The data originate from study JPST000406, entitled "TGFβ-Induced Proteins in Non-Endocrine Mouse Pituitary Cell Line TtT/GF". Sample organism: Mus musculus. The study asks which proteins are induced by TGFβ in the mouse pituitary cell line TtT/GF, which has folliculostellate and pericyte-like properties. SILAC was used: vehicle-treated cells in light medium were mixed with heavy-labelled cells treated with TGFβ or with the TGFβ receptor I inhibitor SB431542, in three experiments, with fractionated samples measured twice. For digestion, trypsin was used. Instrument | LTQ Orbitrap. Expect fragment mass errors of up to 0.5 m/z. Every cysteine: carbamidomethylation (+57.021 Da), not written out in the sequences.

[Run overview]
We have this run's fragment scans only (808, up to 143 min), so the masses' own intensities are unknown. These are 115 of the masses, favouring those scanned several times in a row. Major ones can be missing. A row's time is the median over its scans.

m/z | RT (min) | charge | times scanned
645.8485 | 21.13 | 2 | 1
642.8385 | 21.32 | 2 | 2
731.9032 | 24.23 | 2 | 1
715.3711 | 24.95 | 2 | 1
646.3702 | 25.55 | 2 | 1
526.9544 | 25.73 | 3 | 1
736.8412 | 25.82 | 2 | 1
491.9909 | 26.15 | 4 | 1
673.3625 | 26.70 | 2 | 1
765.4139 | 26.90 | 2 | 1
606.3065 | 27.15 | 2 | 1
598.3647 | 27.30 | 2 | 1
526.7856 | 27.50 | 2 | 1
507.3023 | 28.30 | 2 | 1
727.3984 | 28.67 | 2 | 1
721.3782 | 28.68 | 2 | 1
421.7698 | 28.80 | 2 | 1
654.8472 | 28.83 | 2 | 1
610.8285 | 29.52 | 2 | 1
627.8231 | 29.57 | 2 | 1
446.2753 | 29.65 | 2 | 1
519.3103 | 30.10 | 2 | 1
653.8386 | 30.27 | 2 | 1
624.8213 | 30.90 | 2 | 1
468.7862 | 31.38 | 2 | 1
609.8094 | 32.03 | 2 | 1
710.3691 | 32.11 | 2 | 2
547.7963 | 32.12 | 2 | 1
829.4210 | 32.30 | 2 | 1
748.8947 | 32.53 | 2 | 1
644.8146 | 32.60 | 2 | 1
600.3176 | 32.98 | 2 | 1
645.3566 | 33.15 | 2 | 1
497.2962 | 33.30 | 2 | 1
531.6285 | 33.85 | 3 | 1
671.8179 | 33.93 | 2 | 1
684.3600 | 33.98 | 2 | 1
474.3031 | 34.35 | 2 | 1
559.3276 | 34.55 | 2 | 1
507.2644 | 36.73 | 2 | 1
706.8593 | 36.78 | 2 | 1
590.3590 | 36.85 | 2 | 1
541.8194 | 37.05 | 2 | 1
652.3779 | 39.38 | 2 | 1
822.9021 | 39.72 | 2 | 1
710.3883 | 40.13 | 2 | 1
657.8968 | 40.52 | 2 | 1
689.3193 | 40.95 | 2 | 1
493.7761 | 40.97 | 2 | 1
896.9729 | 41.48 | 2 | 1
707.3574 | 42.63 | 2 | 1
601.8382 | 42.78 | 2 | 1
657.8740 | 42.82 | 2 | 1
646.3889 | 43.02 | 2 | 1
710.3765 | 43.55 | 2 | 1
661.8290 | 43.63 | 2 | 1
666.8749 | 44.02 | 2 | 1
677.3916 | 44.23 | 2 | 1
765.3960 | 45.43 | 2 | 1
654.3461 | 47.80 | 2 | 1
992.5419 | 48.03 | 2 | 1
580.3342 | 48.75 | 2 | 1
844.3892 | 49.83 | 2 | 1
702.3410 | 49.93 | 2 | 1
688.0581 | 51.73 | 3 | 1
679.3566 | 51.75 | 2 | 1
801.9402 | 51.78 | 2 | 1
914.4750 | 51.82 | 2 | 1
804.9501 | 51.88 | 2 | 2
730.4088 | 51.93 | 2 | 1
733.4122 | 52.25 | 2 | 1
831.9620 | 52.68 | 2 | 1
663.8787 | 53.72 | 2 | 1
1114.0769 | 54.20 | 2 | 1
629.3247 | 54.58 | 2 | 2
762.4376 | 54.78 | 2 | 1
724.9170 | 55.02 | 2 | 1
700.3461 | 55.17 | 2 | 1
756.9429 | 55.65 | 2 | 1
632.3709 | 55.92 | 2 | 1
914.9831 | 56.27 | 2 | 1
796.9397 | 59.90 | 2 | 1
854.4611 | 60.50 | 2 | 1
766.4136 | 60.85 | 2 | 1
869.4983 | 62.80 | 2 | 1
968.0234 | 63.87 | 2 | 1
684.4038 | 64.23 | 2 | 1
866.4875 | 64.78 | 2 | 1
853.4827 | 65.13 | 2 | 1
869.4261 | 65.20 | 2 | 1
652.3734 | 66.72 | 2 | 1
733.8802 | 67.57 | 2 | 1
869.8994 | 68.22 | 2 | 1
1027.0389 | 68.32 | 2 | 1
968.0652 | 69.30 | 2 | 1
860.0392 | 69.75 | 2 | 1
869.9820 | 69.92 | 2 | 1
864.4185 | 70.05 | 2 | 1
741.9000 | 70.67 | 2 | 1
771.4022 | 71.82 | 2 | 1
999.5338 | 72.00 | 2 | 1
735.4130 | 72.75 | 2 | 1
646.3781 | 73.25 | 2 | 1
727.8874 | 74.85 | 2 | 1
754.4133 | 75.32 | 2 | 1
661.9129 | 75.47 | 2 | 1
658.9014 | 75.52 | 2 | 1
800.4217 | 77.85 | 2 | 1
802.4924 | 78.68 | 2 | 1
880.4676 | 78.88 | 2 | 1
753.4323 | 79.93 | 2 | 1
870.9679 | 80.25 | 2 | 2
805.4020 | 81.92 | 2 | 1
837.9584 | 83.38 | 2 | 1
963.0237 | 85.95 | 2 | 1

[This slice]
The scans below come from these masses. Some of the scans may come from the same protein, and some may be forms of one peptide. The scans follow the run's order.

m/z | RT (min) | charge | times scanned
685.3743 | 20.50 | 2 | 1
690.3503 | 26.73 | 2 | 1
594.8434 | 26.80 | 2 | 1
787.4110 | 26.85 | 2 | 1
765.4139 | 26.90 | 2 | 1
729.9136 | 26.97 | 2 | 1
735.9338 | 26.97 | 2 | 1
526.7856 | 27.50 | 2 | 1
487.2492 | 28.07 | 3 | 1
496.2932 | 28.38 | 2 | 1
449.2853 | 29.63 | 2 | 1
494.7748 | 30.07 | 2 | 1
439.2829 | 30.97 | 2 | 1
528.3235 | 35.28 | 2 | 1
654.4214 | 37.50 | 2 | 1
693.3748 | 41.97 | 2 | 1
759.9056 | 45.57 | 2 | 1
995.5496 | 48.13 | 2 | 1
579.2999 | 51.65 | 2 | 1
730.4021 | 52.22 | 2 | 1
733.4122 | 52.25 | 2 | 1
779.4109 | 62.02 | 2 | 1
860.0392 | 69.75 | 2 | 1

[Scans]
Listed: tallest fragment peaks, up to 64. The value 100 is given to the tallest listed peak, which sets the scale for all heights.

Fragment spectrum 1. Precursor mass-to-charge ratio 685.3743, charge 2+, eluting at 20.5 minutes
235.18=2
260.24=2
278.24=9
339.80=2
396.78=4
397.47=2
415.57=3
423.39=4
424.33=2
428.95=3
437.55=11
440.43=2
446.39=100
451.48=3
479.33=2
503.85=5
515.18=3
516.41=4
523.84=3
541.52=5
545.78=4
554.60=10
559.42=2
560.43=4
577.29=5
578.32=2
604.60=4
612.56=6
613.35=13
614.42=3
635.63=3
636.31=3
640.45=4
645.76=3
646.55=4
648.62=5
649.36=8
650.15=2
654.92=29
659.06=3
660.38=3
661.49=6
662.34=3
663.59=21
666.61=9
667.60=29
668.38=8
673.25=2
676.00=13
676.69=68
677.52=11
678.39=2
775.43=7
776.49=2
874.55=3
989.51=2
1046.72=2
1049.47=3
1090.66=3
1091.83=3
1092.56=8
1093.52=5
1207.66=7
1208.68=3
Interpreted peaks:
278.24: y2 +PR[Label:13C(6)]
440.43: y3 +R[Label:13C(6)]
577.29: y4 +H
446.39: y7 2+ +VNT
554.60: y9 2+ +TD
479.33: b4
1092.56: b9
260.24: y2-H2O
559.42: y4-H2O
660.38: y5-H2O
661.49: y5-NH3
874.55: y7-NH3
437.55: y7-H2O 2+
989.51: y8-NH3
1090.66: y9-NH3
235.18: a2
676.69: p-H2O 2+
662.34: y5-NH3 13C
1091.83: y9-NH3 13C
1093.52: b9 13C
First choice: VYTDVNTHR[Label:13C(6)]PR[Label:13C(6)]
Reliability: almost certain
Could also be: none in contention
Source protein: Casein kinase II subunit alpha (Csnk2a1, Q60737)

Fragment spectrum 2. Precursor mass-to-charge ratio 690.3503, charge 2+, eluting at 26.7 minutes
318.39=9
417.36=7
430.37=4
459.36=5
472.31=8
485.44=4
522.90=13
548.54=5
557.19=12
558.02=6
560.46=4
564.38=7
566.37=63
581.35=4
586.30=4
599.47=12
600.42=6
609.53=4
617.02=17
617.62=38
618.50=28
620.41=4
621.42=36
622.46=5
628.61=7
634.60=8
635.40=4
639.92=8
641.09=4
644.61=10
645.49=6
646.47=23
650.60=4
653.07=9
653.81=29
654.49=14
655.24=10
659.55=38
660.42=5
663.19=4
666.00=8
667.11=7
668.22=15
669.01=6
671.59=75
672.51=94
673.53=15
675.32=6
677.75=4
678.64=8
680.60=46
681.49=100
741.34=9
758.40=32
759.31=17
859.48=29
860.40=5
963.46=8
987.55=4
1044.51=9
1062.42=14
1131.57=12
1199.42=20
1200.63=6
Interpreted peaks:
417.36: y3 +VHR[Label:13C(6)]
564.38: y4 +F
621.42: y5 +G
758.40: y6 +H
859.48: y7 +T
430.37: y7 2+
987.55: y8 +Q
1044.51: y9 +G
1131.57: y10 +S
566.37: y10 2+
639.92: y11 2+ +F
963.46: b9
1062.42: b10 +V
1199.42: b11 +H
522.90: y9 2+ or b10-H2O 2+
741.34: b7-H2O or y6-NH3
681.49: p-H2O 2+
622.46: y5 13C
860.40: y7 13C
First choice: TFSGQTHGFVHR[Label:13C(6)]
Reliability: almost certain
Could also be: none in contention
Source protein: Carboxymethylenebutenolidase homolog (Cmbl, Q8R1G2)

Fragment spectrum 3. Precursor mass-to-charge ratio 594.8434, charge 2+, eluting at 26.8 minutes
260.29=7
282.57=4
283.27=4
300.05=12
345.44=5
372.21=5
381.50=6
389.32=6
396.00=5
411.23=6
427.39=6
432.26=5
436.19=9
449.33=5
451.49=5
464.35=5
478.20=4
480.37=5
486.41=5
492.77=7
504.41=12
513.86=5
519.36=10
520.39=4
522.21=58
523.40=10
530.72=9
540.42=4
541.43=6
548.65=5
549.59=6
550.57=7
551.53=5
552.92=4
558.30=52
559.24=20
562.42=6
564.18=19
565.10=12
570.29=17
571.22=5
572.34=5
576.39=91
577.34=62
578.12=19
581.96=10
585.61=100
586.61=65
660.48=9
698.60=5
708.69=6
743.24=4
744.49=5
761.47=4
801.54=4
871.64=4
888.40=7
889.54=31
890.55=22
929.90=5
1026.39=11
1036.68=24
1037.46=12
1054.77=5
Interpreted peaks:
300.05: y2 +FK[Label:13C(6)]
1026.39: y9
260.29: b2 +R[Label:13C(6)]P
389.32: b3 +E
660.48: b6 +TVA
761.47: b7 +T
889.54: b8 +Q
1036.68: b9 +F
283.27: y2-NH3
411.23: y3-NH3
372.21: b3-NH3
744.49: b7-NH3
871.64: b8-H2O
585.61: p-H2O 2+
890.55: b8 13C
First choice: R[Label:13C(6)]PETVATQFK[Label:13C(6)]
Reliability: almost certain
Could also be: none in contention
Source protein: Unconventional myosin-Ic (Myo1c, Q9WTI7)

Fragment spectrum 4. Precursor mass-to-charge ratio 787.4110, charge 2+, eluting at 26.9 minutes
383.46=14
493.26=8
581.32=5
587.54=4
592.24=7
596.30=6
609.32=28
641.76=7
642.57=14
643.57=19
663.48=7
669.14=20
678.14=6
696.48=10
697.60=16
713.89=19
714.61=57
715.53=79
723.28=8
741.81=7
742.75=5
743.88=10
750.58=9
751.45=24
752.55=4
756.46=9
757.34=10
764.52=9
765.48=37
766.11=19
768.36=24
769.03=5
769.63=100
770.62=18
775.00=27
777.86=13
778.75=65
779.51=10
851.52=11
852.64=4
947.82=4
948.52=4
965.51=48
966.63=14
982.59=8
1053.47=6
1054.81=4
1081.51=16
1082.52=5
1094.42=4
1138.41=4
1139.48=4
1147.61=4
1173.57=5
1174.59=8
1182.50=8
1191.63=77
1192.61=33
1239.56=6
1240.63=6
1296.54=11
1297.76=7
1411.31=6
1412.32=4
Interpreted peaks:
493.26: y5
663.48: y7 +AV
764.52: y8 +T
851.52: y9 +S
965.51: y10 +N
1094.42: y11 +E
1191.63: y12 +P
596.30: y12 2+
609.32: b5
723.28: b6 +N
982.59: b9 +STA
1081.51: b10 +V
1182.50: b11 +T
1239.56: b12 +G
1296.54: b13 +G
948.52: y10-NH3
1173.57: y12-H2O
1174.59: y12-NH3
592.24: b5-NH3
581.32: a5
1053.47: a10
778.75: p-H2O 2+
852.64: y9 13C
966.63: y10 13C
1082.52: b10 13C
1192.61: y12 13C
1240.63: b12 13C
First choice: GYR[Label:13C(6)]PENSTAVTGGPR[Label:13C(6)]
Reliability: almost certain
Could also be: none in contention
Source protein: Activating signal cointegrator 1 complex subunit 2 (Ascc2, Q91WR3)

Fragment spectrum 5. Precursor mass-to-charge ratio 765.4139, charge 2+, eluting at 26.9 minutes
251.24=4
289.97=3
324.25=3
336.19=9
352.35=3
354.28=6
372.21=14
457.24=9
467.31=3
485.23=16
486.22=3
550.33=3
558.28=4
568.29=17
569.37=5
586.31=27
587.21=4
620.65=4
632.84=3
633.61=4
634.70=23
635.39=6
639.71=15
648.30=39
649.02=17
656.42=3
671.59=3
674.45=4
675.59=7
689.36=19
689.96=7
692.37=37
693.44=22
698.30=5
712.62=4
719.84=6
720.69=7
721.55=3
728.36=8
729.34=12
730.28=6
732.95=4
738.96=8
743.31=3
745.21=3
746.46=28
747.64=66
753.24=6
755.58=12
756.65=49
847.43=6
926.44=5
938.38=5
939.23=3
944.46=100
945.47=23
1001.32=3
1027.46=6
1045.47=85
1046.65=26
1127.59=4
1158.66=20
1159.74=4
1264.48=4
Interpreted peaks:
847.43: y7
944.46: y8 +P
1045.47: y9 +T
1158.66: y10 +I
648.30: y11 2+ +H
692.37: y12 2+ +S
372.21: b3 +FSH
485.23: b4 +I
586.31: b5 +T
1127.59: b10
1264.48: b11 +H
689.36: b12 2+ +L
743.31: y6-NH3
926.44: y8-H2O
1027.46: y9-H2O
354.28: b3-H2O
467.31: b4-H2O
568.29: b5-H2O
457.24: a4
558.28: a5
756.65: p-H2O 2+
486.22: b4 13C
569.37: b5-H2O 13C
587.21: b5 13C
945.47: y8 13C
1046.65: y9 13C
1159.74: y10 13C
First choice: FSHITPSTQQHLK[Label:13C(6)]
Reliability: almost certain
Could also be: none in contention
Source protein: Bax inhibitor 1 (Tmbim6, Q9D2C7)

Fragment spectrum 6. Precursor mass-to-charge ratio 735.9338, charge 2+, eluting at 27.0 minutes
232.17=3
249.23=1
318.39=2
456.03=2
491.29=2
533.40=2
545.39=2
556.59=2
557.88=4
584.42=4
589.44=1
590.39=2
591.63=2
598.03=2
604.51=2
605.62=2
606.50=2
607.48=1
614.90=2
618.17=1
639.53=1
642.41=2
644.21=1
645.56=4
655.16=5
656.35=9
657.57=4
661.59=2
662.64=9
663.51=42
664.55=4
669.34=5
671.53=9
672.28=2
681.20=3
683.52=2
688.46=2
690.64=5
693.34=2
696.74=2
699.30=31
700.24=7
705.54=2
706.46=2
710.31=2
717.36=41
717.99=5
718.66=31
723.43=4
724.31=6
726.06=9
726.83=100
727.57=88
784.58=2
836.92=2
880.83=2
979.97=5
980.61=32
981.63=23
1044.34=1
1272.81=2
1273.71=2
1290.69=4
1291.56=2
Interpreted peaks:
318.39: y2 +HR[Label:13C(6)]
656.35: y6
784.58: y7 +Q
980.61: y9 +PV
557.88: y10 2+ +K[Label:13C(6)]
614.90: y11 2+ +N
671.53: y12 2+ +L
1290.69: b12
669.34: b6-H2O
1272.81: b12-H2O
726.83: p-H2O 2+
981.63: y9 13C
1291.56: b12 13C
First choice: ELNK[Label:13C(6)]PVQGPLAHR[Label:13C(6)]
Reliability: almost certain
Could also be: none in contention
Source protein: von Willebrand factor A domain-containing protein 5A (Vwa5a, Q99KC8)

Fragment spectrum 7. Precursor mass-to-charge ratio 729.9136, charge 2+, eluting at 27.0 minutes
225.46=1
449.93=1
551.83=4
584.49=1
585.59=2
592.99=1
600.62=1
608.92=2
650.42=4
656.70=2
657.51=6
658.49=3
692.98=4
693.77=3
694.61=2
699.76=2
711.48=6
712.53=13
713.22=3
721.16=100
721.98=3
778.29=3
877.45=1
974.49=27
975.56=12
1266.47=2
Interpreted peaks:
650.42: y6
778.29: y7 +Q
974.49: y9 +PV
551.83: y10 2+ +K
721.16: p-H2O 2+
975.56: y9 13C
First choice: ELNKPVQGPLAHR
Reliability: almost certain
Could also be: none in contention
Source protein: von Willebrand factor A domain-containing protein 5A (Vwa5a, Q99KC8)

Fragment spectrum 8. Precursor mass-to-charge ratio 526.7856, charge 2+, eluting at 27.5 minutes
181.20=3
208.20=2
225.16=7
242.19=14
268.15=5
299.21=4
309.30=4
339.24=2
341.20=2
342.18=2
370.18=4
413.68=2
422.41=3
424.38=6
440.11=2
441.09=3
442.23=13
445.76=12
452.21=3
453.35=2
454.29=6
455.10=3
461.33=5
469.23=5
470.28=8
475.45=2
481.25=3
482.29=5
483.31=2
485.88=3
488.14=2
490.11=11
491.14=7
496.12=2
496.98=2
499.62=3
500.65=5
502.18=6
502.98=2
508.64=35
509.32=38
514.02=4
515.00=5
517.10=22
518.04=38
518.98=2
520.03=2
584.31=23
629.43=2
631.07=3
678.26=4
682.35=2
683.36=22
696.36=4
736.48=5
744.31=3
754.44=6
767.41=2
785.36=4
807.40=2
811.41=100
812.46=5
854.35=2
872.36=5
Interpreted peaks:
181.20: y1 +R[Label:13C(6)]
268.15: y2 +S
424.38: y4 +GV
584.31: y5 +C
683.36: y6 +V
754.44: y7 +A
811.41: y8 +G
470.28: y9 2+ +Q
242.19: b2 +LQ
299.21: b3 +G
370.18: b4 +A
469.23: b5 +V
629.43: b6 +C
785.36: b8 +GV
872.36: b9 +S
225.16: b2-NH3
452.21: b5-NH3
767.41: b8-H2O
518.04: p-H2O 2+
812.46: y8 13C
First choice: LQGAVCGVSR[Label:13C(6)]
Reliability: almost certain
Could also be: none in contention
Source protein: C-type mannose receptor 2 (Mrc2, Q64449)

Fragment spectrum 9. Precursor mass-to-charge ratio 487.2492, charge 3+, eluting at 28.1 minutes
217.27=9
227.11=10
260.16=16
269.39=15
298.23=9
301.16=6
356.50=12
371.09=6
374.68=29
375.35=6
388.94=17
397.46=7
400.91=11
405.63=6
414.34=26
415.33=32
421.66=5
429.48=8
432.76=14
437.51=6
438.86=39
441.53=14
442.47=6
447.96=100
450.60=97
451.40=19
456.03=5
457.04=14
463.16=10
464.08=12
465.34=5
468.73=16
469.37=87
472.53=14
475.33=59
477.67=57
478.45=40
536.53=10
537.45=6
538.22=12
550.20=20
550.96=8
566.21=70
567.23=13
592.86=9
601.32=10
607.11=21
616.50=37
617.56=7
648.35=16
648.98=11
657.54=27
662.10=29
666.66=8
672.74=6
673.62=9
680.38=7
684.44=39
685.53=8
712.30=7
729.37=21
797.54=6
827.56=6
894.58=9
Interpreted peaks:
684.44: y6
797.54: y7 +L
894.58: y8 +P
447.96: y8 2+
662.10: y11 2+ +CMH
298.23: b2 +HC
566.21: b4 +MH
388.94: b6 2+ +PL
550.20: b9 2+ +SVH
607.11: b10 2+ +L
657.54: b11 2+ +T
648.35: b11-H2O 2+
538.22: a4
438.86: b11 3+ or y8-H2O 2+
567.23: b4 13C
685.53: y6 13C
First choice: HCMHPLSVHLTK
Reliability: almost certain
Could also be: none in contention
Source protein: Latent-transforming growth factor beta-binding protein 1 (Ltbp1, Q8CG19)

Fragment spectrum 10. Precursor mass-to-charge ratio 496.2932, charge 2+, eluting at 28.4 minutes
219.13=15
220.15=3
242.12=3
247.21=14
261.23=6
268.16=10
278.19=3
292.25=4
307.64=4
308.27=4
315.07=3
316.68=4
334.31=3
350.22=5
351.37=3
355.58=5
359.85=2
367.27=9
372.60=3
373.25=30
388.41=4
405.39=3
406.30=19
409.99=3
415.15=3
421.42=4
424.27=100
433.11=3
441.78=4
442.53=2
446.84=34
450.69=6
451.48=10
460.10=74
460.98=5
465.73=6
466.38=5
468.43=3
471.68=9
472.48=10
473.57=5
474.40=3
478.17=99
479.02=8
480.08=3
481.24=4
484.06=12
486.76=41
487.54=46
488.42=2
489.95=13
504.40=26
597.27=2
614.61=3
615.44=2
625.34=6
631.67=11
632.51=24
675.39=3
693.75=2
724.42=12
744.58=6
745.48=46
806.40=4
Interpreted peaks:
268.16: y2 +SR[Label:13C(6)]
367.27: y3 +V
504.40: y4 +H
632.51: y5 +Q
745.48: y6 +L
373.25: y6 2+
446.84: y7 2+ +F
247.21: b2 +VF
625.34: b5 +LQH
724.42: b6 +V
406.30: b7 2+ +S
350.22: y3-NH3
219.13: a2
487.54: p-H2O 2+
First choice: VFLQHVSR[Label:13C(6)]
Reliability: almost certain
Could also be: none in contention
Source protein: Endoplasmic reticulum metallopeptidase 1 (Ermp1, Q3UVK0)

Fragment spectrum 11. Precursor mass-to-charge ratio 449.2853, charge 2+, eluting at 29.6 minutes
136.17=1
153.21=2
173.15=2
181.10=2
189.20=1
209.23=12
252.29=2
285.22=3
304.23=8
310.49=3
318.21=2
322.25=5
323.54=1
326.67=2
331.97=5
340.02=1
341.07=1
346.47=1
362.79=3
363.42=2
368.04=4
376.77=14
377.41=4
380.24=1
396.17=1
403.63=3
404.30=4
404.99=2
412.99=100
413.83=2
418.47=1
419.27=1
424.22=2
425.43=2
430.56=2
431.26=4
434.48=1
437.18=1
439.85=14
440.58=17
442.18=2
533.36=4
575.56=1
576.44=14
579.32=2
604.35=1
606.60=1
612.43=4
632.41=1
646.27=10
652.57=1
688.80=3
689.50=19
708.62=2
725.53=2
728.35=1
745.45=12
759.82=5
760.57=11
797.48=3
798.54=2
Interpreted peaks:
153.21: y1 +K[Label:13C(6)]
576.44: y5
689.50: y6 +I
760.57: y7 +A
209.23: b2 +HA
322.25: b3 +I
533.36: b5 +PN
745.45: b7 +LV
304.23: b3-H2O
440.58: p-H2O 2+
First choice: HAIPNLVK[Label:13C(6)]
Reliability: almost certain
Could also be: none in contention
Source protein: Catenin delta-1 (Ctnnd1, P30999)

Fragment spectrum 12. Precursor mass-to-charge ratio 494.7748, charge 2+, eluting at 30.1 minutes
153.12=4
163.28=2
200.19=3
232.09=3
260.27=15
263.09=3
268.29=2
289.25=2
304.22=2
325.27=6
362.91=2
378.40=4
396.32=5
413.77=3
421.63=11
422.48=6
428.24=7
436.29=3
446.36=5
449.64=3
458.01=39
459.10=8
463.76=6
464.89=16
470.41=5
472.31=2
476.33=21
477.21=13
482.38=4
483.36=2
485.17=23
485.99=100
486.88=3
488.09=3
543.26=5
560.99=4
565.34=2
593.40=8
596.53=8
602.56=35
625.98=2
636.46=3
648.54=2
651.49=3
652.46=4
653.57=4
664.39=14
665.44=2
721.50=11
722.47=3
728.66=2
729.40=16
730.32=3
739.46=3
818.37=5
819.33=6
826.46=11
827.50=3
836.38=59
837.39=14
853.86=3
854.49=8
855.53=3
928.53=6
Interpreted peaks:
153.12: y1 +K[Label:13C(6)]
268.29: y2 +D
325.27: y3 +G
396.32: y4 +A
543.26: y5 +F
729.40: y6 +W
826.46: y7 +P
413.77: y7 2+
260.27: b2 +R[Label:13C(6)]P
446.36: b3 +W
593.40: b4 +F
664.39: b5 +A
721.50: b6 +G
836.38: b7 +D
428.24: b3-H2O
818.37: b7-H2O
565.34: a4
636.46: a5
485.99: p-H2O 2+
665.44: b5 13C
722.47: b6 13C
730.32: y6 13C
827.50: y7 13C
837.39: b7 13C
First choice: R[Label:13C(6)]PWFAGDK[Label:13C(6)]
Reliability: almost certain
Could also be: none in contention
Source protein: Glutathione S-transferase Mu 7 (Gstm7, Q80W21) (or a close relative)

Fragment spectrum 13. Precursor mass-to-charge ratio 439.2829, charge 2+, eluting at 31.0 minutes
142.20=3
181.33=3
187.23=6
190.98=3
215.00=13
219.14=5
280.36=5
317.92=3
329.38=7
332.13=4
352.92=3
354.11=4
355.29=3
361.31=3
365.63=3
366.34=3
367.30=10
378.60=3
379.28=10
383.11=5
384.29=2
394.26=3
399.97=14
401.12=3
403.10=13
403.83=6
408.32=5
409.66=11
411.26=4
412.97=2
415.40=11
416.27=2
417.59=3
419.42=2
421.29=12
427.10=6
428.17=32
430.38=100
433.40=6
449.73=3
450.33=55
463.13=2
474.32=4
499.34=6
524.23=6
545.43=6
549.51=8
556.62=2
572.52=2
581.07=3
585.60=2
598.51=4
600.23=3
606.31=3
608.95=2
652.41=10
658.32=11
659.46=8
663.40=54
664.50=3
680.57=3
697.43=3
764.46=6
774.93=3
Interpreted peaks:
280.36: y2 +VR[Label:13C(6)]
379.28: y3 +V
450.33: y4 +A
663.40: y6 +NV
764.46: y7 +T
215.00: b2 +LT
428.17: b4 +NV
499.34: b5 +A
598.51: b6 +V
697.43: b7 +V
361.31: y3-H2O
411.26: b4-NH3
187.23: a2
430.38: p-H2O 2+
664.50: y6 13C
First choice: LTNVAVVR[Label:13C(6)]
Reliability: almost certain
Could also be: none in contention
Source protein: Ribosome maturation protein SBDS (Sbds, P70122)

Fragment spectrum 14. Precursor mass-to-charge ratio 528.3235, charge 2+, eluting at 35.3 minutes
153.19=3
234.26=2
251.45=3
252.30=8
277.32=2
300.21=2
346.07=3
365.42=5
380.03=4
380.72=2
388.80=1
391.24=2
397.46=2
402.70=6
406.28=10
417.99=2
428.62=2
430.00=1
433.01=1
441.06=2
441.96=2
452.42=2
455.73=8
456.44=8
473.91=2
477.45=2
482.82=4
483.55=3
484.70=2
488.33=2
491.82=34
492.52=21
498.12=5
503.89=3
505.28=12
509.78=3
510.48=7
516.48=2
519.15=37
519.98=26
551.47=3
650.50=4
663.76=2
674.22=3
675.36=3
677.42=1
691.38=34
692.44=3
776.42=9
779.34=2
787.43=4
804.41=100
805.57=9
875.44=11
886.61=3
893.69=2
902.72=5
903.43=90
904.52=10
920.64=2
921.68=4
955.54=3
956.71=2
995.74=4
Interpreted peaks:
153.19: y1 +K[Label:13C(6)]
252.30: y2 +V
365.42: y3 +L
551.47: y4 +W
650.50: y5 +V
893.69: y7 +NE
277.32: b2 +R[Label:13C(6)]N
406.28: b3 +E
505.28: b4 +V
691.38: b5 +W
804.41: b6 +L
903.43: b7 +V
234.26: y2-H2O
674.22: b5-NH3
787.43: b6-NH3
886.61: b7-NH3
776.42: a6
875.44: y7-H2O or a7
519.15: p-H2O 2+
692.44: b5 13C
805.57: b6 13C
904.52: b7 13C
First choice: R[Label:13C(6)]NEVWLVK[Label:13C(6)]
Reliability: almost certain
Could also be: none in contention
Source protein: Heme-binding protein 1 (Hebp1, Q9R257)

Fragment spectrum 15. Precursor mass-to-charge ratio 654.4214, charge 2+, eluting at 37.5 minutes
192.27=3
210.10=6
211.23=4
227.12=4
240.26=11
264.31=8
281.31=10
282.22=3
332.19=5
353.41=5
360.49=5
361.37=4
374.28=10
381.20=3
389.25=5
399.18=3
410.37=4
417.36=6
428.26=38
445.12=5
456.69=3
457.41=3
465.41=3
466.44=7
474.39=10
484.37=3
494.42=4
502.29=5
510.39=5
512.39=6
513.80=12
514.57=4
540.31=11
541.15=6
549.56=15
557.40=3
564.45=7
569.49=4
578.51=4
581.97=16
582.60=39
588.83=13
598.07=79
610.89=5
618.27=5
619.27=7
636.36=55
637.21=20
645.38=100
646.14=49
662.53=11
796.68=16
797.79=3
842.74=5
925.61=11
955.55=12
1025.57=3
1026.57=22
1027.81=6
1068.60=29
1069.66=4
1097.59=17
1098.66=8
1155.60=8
Interpreted peaks:
240.26: y2 +SK[Label:13C(6)]
466.44: y4 +LL
662.53: y6 +PV
796.68: y7 +K[Label:13C(6)]
925.61: y8 +E
1026.57: y9 +T
513.80: y9 2+
1097.59: y10 +A
549.56: y10 2+
598.07: y11 2+ +P
512.39: b5
955.55: b9
1068.60: b10 +L
1155.60: b11 +S
540.31: y10-H2O 2+
588.83: y11-H2O 2+
264.31: b3-H2O
484.37: a5
645.38: p-H2O 2+
797.79: y7 13C
1069.66: b10 13C
1098.66: y10 13C
First choice: LPATEK[Label:13C(6)]PVLLSK[Label:13C(6)]
Reliability: almost certain
Could also be: none in contention
Source protein: Hypoxia up-regulated protein 1 (Hyou1, Q9JKR6)

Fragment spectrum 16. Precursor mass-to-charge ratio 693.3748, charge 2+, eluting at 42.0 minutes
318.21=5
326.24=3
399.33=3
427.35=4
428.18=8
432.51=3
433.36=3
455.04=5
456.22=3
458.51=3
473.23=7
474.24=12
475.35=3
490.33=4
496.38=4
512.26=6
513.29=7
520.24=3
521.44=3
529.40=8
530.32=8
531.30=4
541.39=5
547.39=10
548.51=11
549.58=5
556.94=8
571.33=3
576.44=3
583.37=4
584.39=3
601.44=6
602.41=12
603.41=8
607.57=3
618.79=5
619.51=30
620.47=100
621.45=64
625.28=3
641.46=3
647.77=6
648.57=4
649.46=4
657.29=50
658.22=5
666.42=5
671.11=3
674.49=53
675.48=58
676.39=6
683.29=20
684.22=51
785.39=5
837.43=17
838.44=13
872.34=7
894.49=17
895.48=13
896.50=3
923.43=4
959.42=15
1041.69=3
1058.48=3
Interpreted peaks:
785.39: y9
872.34: y10 +S
959.42: y11 +S
1058.48: y12 +V
427.35: b4
601.44: b6 +SS
496.38: b5-H2O
583.37: b6-H2O
399.33: a4
684.22: p-H2O 2+
First choice: ITLVSSGSGTMGAAK[Label:13C(6)]
Reliability: about even
Could also be: none in contention
Source protein: Flotillin-1 (Flot1, O08917), if the peptide is right

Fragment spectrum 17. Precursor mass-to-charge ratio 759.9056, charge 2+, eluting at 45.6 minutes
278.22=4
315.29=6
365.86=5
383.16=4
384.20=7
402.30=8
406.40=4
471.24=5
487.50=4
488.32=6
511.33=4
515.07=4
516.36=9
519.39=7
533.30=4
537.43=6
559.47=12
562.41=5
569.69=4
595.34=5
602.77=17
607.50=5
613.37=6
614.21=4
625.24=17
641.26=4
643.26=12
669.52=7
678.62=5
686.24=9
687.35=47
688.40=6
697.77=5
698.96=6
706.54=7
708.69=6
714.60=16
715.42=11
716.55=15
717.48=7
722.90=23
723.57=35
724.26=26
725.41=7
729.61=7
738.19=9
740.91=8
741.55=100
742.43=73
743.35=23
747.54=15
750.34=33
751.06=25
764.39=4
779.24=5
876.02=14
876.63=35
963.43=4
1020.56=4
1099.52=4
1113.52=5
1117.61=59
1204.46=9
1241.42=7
Interpreted peaks:
278.22: y2 +PR[Label:13C(6)]
406.40: y3 +Q
519.39: y4 +L
779.24: y6 +PY
876.63: y7 +P
963.43: y8 +S
1020.56: y9 +G
1117.61: y10 +P
559.47: y10 2+
1204.46: y11 +S
602.77: y11 2+
724.26: y14 2+ +GSV
315.29: b4
402.30: b5 +S
643.26: b8 +PGS
1113.52: b12
1241.42: b13 +Q
1099.52: y10-H2O
384.20: b5-H2O
625.24: b8-H2O
471.24: a6
751.06: p-H2O 2+
First choice: AGSVSPGSPPYLQPR[Label:13C(6)]
Reliability: almost certain
Could also be: none in contention
Source protein: Tensin-2 (Tns2, Q8CGB6)

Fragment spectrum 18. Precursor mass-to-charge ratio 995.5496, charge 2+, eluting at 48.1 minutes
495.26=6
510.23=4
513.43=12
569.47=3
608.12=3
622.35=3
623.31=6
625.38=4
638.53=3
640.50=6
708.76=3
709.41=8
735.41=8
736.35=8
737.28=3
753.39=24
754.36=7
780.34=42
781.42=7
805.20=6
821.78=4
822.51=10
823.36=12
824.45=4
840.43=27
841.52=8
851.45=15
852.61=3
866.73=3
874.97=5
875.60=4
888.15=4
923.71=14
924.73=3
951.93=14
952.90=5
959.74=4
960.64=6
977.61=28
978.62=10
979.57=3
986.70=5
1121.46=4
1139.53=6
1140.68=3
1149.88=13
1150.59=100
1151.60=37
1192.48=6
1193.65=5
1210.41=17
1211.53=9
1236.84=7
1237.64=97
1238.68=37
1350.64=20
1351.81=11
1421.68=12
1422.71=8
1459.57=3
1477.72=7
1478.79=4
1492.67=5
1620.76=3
Interpreted peaks:
513.43: y5
780.34: y8 +PAV
851.45: y9 +A
1150.59: y12 +PTT
1237.64: y13 +S
1350.64: y14 +L
1421.68: y15 +A
1620.76: y17 +QA
874.97: y18 2+ +Q
753.39: b7
840.43: b8 +S
1139.53: b11 +PTT
1477.72: b15
495.26: y5-H2O
622.35: b6-H2O
623.31: b6-NH3
735.41: b7-H2O
736.35: b7-NH3
822.51: b8-H2O
823.36: b8-NH3
1121.46: b11-H2O
986.70: p-H2O 2+
737.28: b7-NH3 13C
754.36: b7 13C
781.42: y8 13C
824.45: b8-NH3 13C
841.52: b8 13C
852.61: y9 13C
1140.68: b11 13C
1151.60: y12 13C
1238.68: y13 13C
1351.81: y14 13C
1422.71: y15 13C
1478.79: b15 13C
First choice: LQQQAALSPTTAPAVSSVSK[Label:13C(6)]
Reliability: almost certain
Could also be: none in contention
Source protein: Transcriptional repressor p66-beta (Gatad2b, Q8VHR5)

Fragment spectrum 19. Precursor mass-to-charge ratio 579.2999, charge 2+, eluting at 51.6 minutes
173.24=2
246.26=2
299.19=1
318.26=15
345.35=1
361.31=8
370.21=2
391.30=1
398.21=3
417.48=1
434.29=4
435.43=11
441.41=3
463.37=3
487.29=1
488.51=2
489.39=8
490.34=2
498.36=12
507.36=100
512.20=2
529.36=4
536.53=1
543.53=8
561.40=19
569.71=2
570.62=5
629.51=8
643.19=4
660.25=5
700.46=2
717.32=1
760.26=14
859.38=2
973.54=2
Interpreted peaks:
441.41: y3 +PYR[Label:13C(6)]
498.36: y4 +G
629.51: y5 +M
760.26: y6 +M
859.38: y7 +V
973.54: y8 +N
398.21: b4
529.36: b5 +M
660.25: b6 +M
643.19: b6-NH3
370.21: a4
First choice: LANVMMGPYR[Label:13C(6)]
Reliability: almost certain
Could also be: none in contention
Source protein: Vinculin (Vcl, Q64727)

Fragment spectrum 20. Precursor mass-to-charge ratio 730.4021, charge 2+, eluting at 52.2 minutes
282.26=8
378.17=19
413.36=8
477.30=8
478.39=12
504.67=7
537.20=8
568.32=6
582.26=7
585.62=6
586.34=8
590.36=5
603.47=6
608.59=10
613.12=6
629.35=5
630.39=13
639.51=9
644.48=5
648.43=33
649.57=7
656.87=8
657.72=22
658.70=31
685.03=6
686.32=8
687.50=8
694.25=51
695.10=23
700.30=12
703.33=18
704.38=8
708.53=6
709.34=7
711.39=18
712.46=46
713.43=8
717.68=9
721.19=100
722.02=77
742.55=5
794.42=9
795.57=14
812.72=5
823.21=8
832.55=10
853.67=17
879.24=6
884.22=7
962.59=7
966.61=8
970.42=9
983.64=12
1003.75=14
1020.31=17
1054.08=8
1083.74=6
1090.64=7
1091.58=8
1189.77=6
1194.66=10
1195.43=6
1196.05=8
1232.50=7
Interpreted peaks:
378.17: y3 +ACK
477.30: y4 +V
590.36: y5 +L
703.33: y6 +L
1003.75: y9 +TAQ
1090.64: y10 +S
629.35: b7
983.64: b10 +QLL
282.26: b3-NH3
966.61: b10-NH3
721.19: p-H2O 2+
704.38: y6 13C
First choice: QVAASTAQLLVACK
Reliability: almost certain
Could also be: none in contention
Source protein: Talin-1 (Tln1, P26039) (or a close relative)

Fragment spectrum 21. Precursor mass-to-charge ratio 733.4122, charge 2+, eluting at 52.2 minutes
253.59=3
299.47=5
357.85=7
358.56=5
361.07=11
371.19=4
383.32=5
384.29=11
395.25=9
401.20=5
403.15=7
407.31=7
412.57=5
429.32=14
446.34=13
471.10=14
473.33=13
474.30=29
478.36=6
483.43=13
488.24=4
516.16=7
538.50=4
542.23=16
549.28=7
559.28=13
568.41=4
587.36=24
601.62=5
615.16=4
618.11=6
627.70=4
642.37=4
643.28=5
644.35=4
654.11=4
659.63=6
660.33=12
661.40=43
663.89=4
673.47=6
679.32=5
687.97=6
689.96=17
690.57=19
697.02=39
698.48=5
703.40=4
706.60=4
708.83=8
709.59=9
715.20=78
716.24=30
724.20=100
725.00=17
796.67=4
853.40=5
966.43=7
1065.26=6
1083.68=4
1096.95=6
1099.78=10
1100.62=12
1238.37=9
Interpreted peaks: nothing assigned
First choice: no confident match

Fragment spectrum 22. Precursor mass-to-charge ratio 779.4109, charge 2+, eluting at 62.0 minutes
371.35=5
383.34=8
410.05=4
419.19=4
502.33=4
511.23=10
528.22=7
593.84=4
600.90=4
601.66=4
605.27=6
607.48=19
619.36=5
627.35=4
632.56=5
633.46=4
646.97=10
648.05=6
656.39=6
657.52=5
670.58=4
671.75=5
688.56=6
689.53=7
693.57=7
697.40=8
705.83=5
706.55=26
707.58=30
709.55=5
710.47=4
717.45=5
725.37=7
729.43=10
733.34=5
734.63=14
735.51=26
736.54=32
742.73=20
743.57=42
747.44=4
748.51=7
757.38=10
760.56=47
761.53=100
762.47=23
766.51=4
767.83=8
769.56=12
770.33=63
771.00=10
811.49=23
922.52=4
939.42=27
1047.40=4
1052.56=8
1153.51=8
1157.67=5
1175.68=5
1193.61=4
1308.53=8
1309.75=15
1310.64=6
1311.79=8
Interpreted peaks:
383.34: y3 +TTR[Label:13C(6)]
511.23: y4 +Q
697.40: y5 +W
811.49: y6 +N
939.42: y7 +Q
1052.56: y8 +L
1153.51: y9 +T
1311.79: y11 +SA
656.39: y11 2+
619.36: b6
747.44: b7 +Q
1047.40: b9 +NW
1175.68: b10 +Q
922.52: y7-NH3
729.43: b7-H2O
1157.67: b10-H2O
770.33: p-H2O 2+
First choice: VFSATLQNWQTTR[Label:13C(6)]
Reliability: almost certain
Could also be: none in contention
Source protein: Exportin-T (Xpot, Q9CRT8)

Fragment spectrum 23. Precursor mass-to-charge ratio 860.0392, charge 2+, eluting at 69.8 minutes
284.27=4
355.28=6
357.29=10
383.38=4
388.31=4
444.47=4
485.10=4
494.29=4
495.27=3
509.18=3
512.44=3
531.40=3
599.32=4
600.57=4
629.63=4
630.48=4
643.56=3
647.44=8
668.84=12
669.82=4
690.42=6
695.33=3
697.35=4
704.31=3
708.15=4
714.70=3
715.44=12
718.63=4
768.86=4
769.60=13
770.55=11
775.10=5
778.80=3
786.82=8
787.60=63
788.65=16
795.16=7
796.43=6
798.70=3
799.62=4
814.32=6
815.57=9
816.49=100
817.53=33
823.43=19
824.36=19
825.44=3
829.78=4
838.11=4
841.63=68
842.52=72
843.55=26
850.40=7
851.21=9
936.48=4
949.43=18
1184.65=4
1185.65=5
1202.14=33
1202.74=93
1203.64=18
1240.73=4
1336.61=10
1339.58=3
Interpreted peaks:
949.43: y8
1202.74: y11 +PGV
1336.61: y12 +K[Label:13C(6)]
668.84: y12 2+
284.27: b3 +VAI
383.38: b4 +V
1240.73: b12
1339.58: b13 +V
704.31: y6-NH3
1184.65: y11-H2O
1185.65: y11-NH3
850.40: b9-NH3
355.28: a4
643.56: a7
851.21: p-H2O 2+
1203.64: y11 13C
First choice: VAIVK[Label:13C(6)]PGVPMEIVLNK[Label:13C(6)]
Reliability: about even
Could also be: none in contention
Source protein: Hypoxia up-regulated protein 1 (Hyou1, Q9JKR6), if the peptide is right

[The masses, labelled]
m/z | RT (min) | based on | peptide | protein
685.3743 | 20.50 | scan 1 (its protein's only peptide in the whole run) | VYTDVNTHR[Label:13C(6)]PR[Label:13C(6)] | Csnk2a1 (rests on one peptide)
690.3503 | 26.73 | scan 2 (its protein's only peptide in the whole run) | TFSGQTHGFVHR[Label:13C(6)] | Cmbl (rests on one peptide)
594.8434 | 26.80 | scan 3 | R[Label:13C(6)]PETVATQFK[Label:13C(6)] | Myo1c
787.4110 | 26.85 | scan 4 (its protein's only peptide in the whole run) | GYR[Label:13C(6)]PENSTAVTGGPR[Label:13C(6)] | Ascc2 (rests on one peptide)
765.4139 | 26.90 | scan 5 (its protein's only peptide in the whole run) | FSHITPSTQQHLK[Label:13C(6)] | Tmbim6 (rests on one peptide)
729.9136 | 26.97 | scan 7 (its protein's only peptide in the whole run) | ELNKPVQGPLAHR | Vwa5a (rests on one peptide)
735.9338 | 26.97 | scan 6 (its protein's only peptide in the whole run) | ELNK[Label:13C(6)]PVQGPLAHR[Label:13C(6)] | Vwa5a (rests on one peptide)
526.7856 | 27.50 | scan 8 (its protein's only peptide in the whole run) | LQGAVCGVSR[Label:13C(6)] | Mrc2 (rests on one peptide)
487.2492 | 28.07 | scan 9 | HCMHPLSVHLTK | Ltbp1
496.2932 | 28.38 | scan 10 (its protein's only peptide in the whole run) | VFLQHVSR[Label:13C(6)] | Ermp1 (rests on one peptide)
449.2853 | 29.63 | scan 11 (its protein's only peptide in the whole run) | HAIPNLVK[Label:13C(6)] | Ctnnd1 (rests on one peptide)
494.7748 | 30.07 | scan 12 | R[Label:13C(6)]PWFAGDK[Label:13C(6)] | Gstm7 (or a close relative)
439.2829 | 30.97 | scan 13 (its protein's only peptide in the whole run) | LTNVAVVR[Label:13C(6)] | Sbds (rests on one peptide)
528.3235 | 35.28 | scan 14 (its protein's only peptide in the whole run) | R[Label:13C(6)]NEVWLVK[Label:13C(6)] | Hebp1 (rests on one peptide)
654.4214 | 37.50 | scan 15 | LPATEK[Label:13C(6)]PVLLSK[Label:13C(6)] | Hyou1
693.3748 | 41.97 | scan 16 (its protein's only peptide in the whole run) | ITLVSSGSGTMGAAK[Label:13C(6)] (uncertain) | Flot1, if the peptide is right (rests on one peptide)
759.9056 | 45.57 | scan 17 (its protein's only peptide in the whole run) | AGSVSPGSPPYLQPR[Label:13C(6)] | Tns2 (rests on one peptide)
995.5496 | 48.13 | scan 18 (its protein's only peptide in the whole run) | LQQQAALSPTTAPAVSSVSK[Label:13C(6)] | Gatad2b (rests on one peptide)
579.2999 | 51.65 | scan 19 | LANVMMGPYR[Label:13C(6)] | Vcl
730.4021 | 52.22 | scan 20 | QVAASTAQLLVACK | Tln1 (or a close relative)
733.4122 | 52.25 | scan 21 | not assigned | -
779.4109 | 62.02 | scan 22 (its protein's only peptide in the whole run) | VFSATLQNWQTTR[Label:13C(6)] | Xpot (rests on one peptide)
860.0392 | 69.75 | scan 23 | VAIVK[Label:13C(6)]PGVPMEIVLNK[Label:13C(6)] (uncertain) | Hyou1, if the peptide is right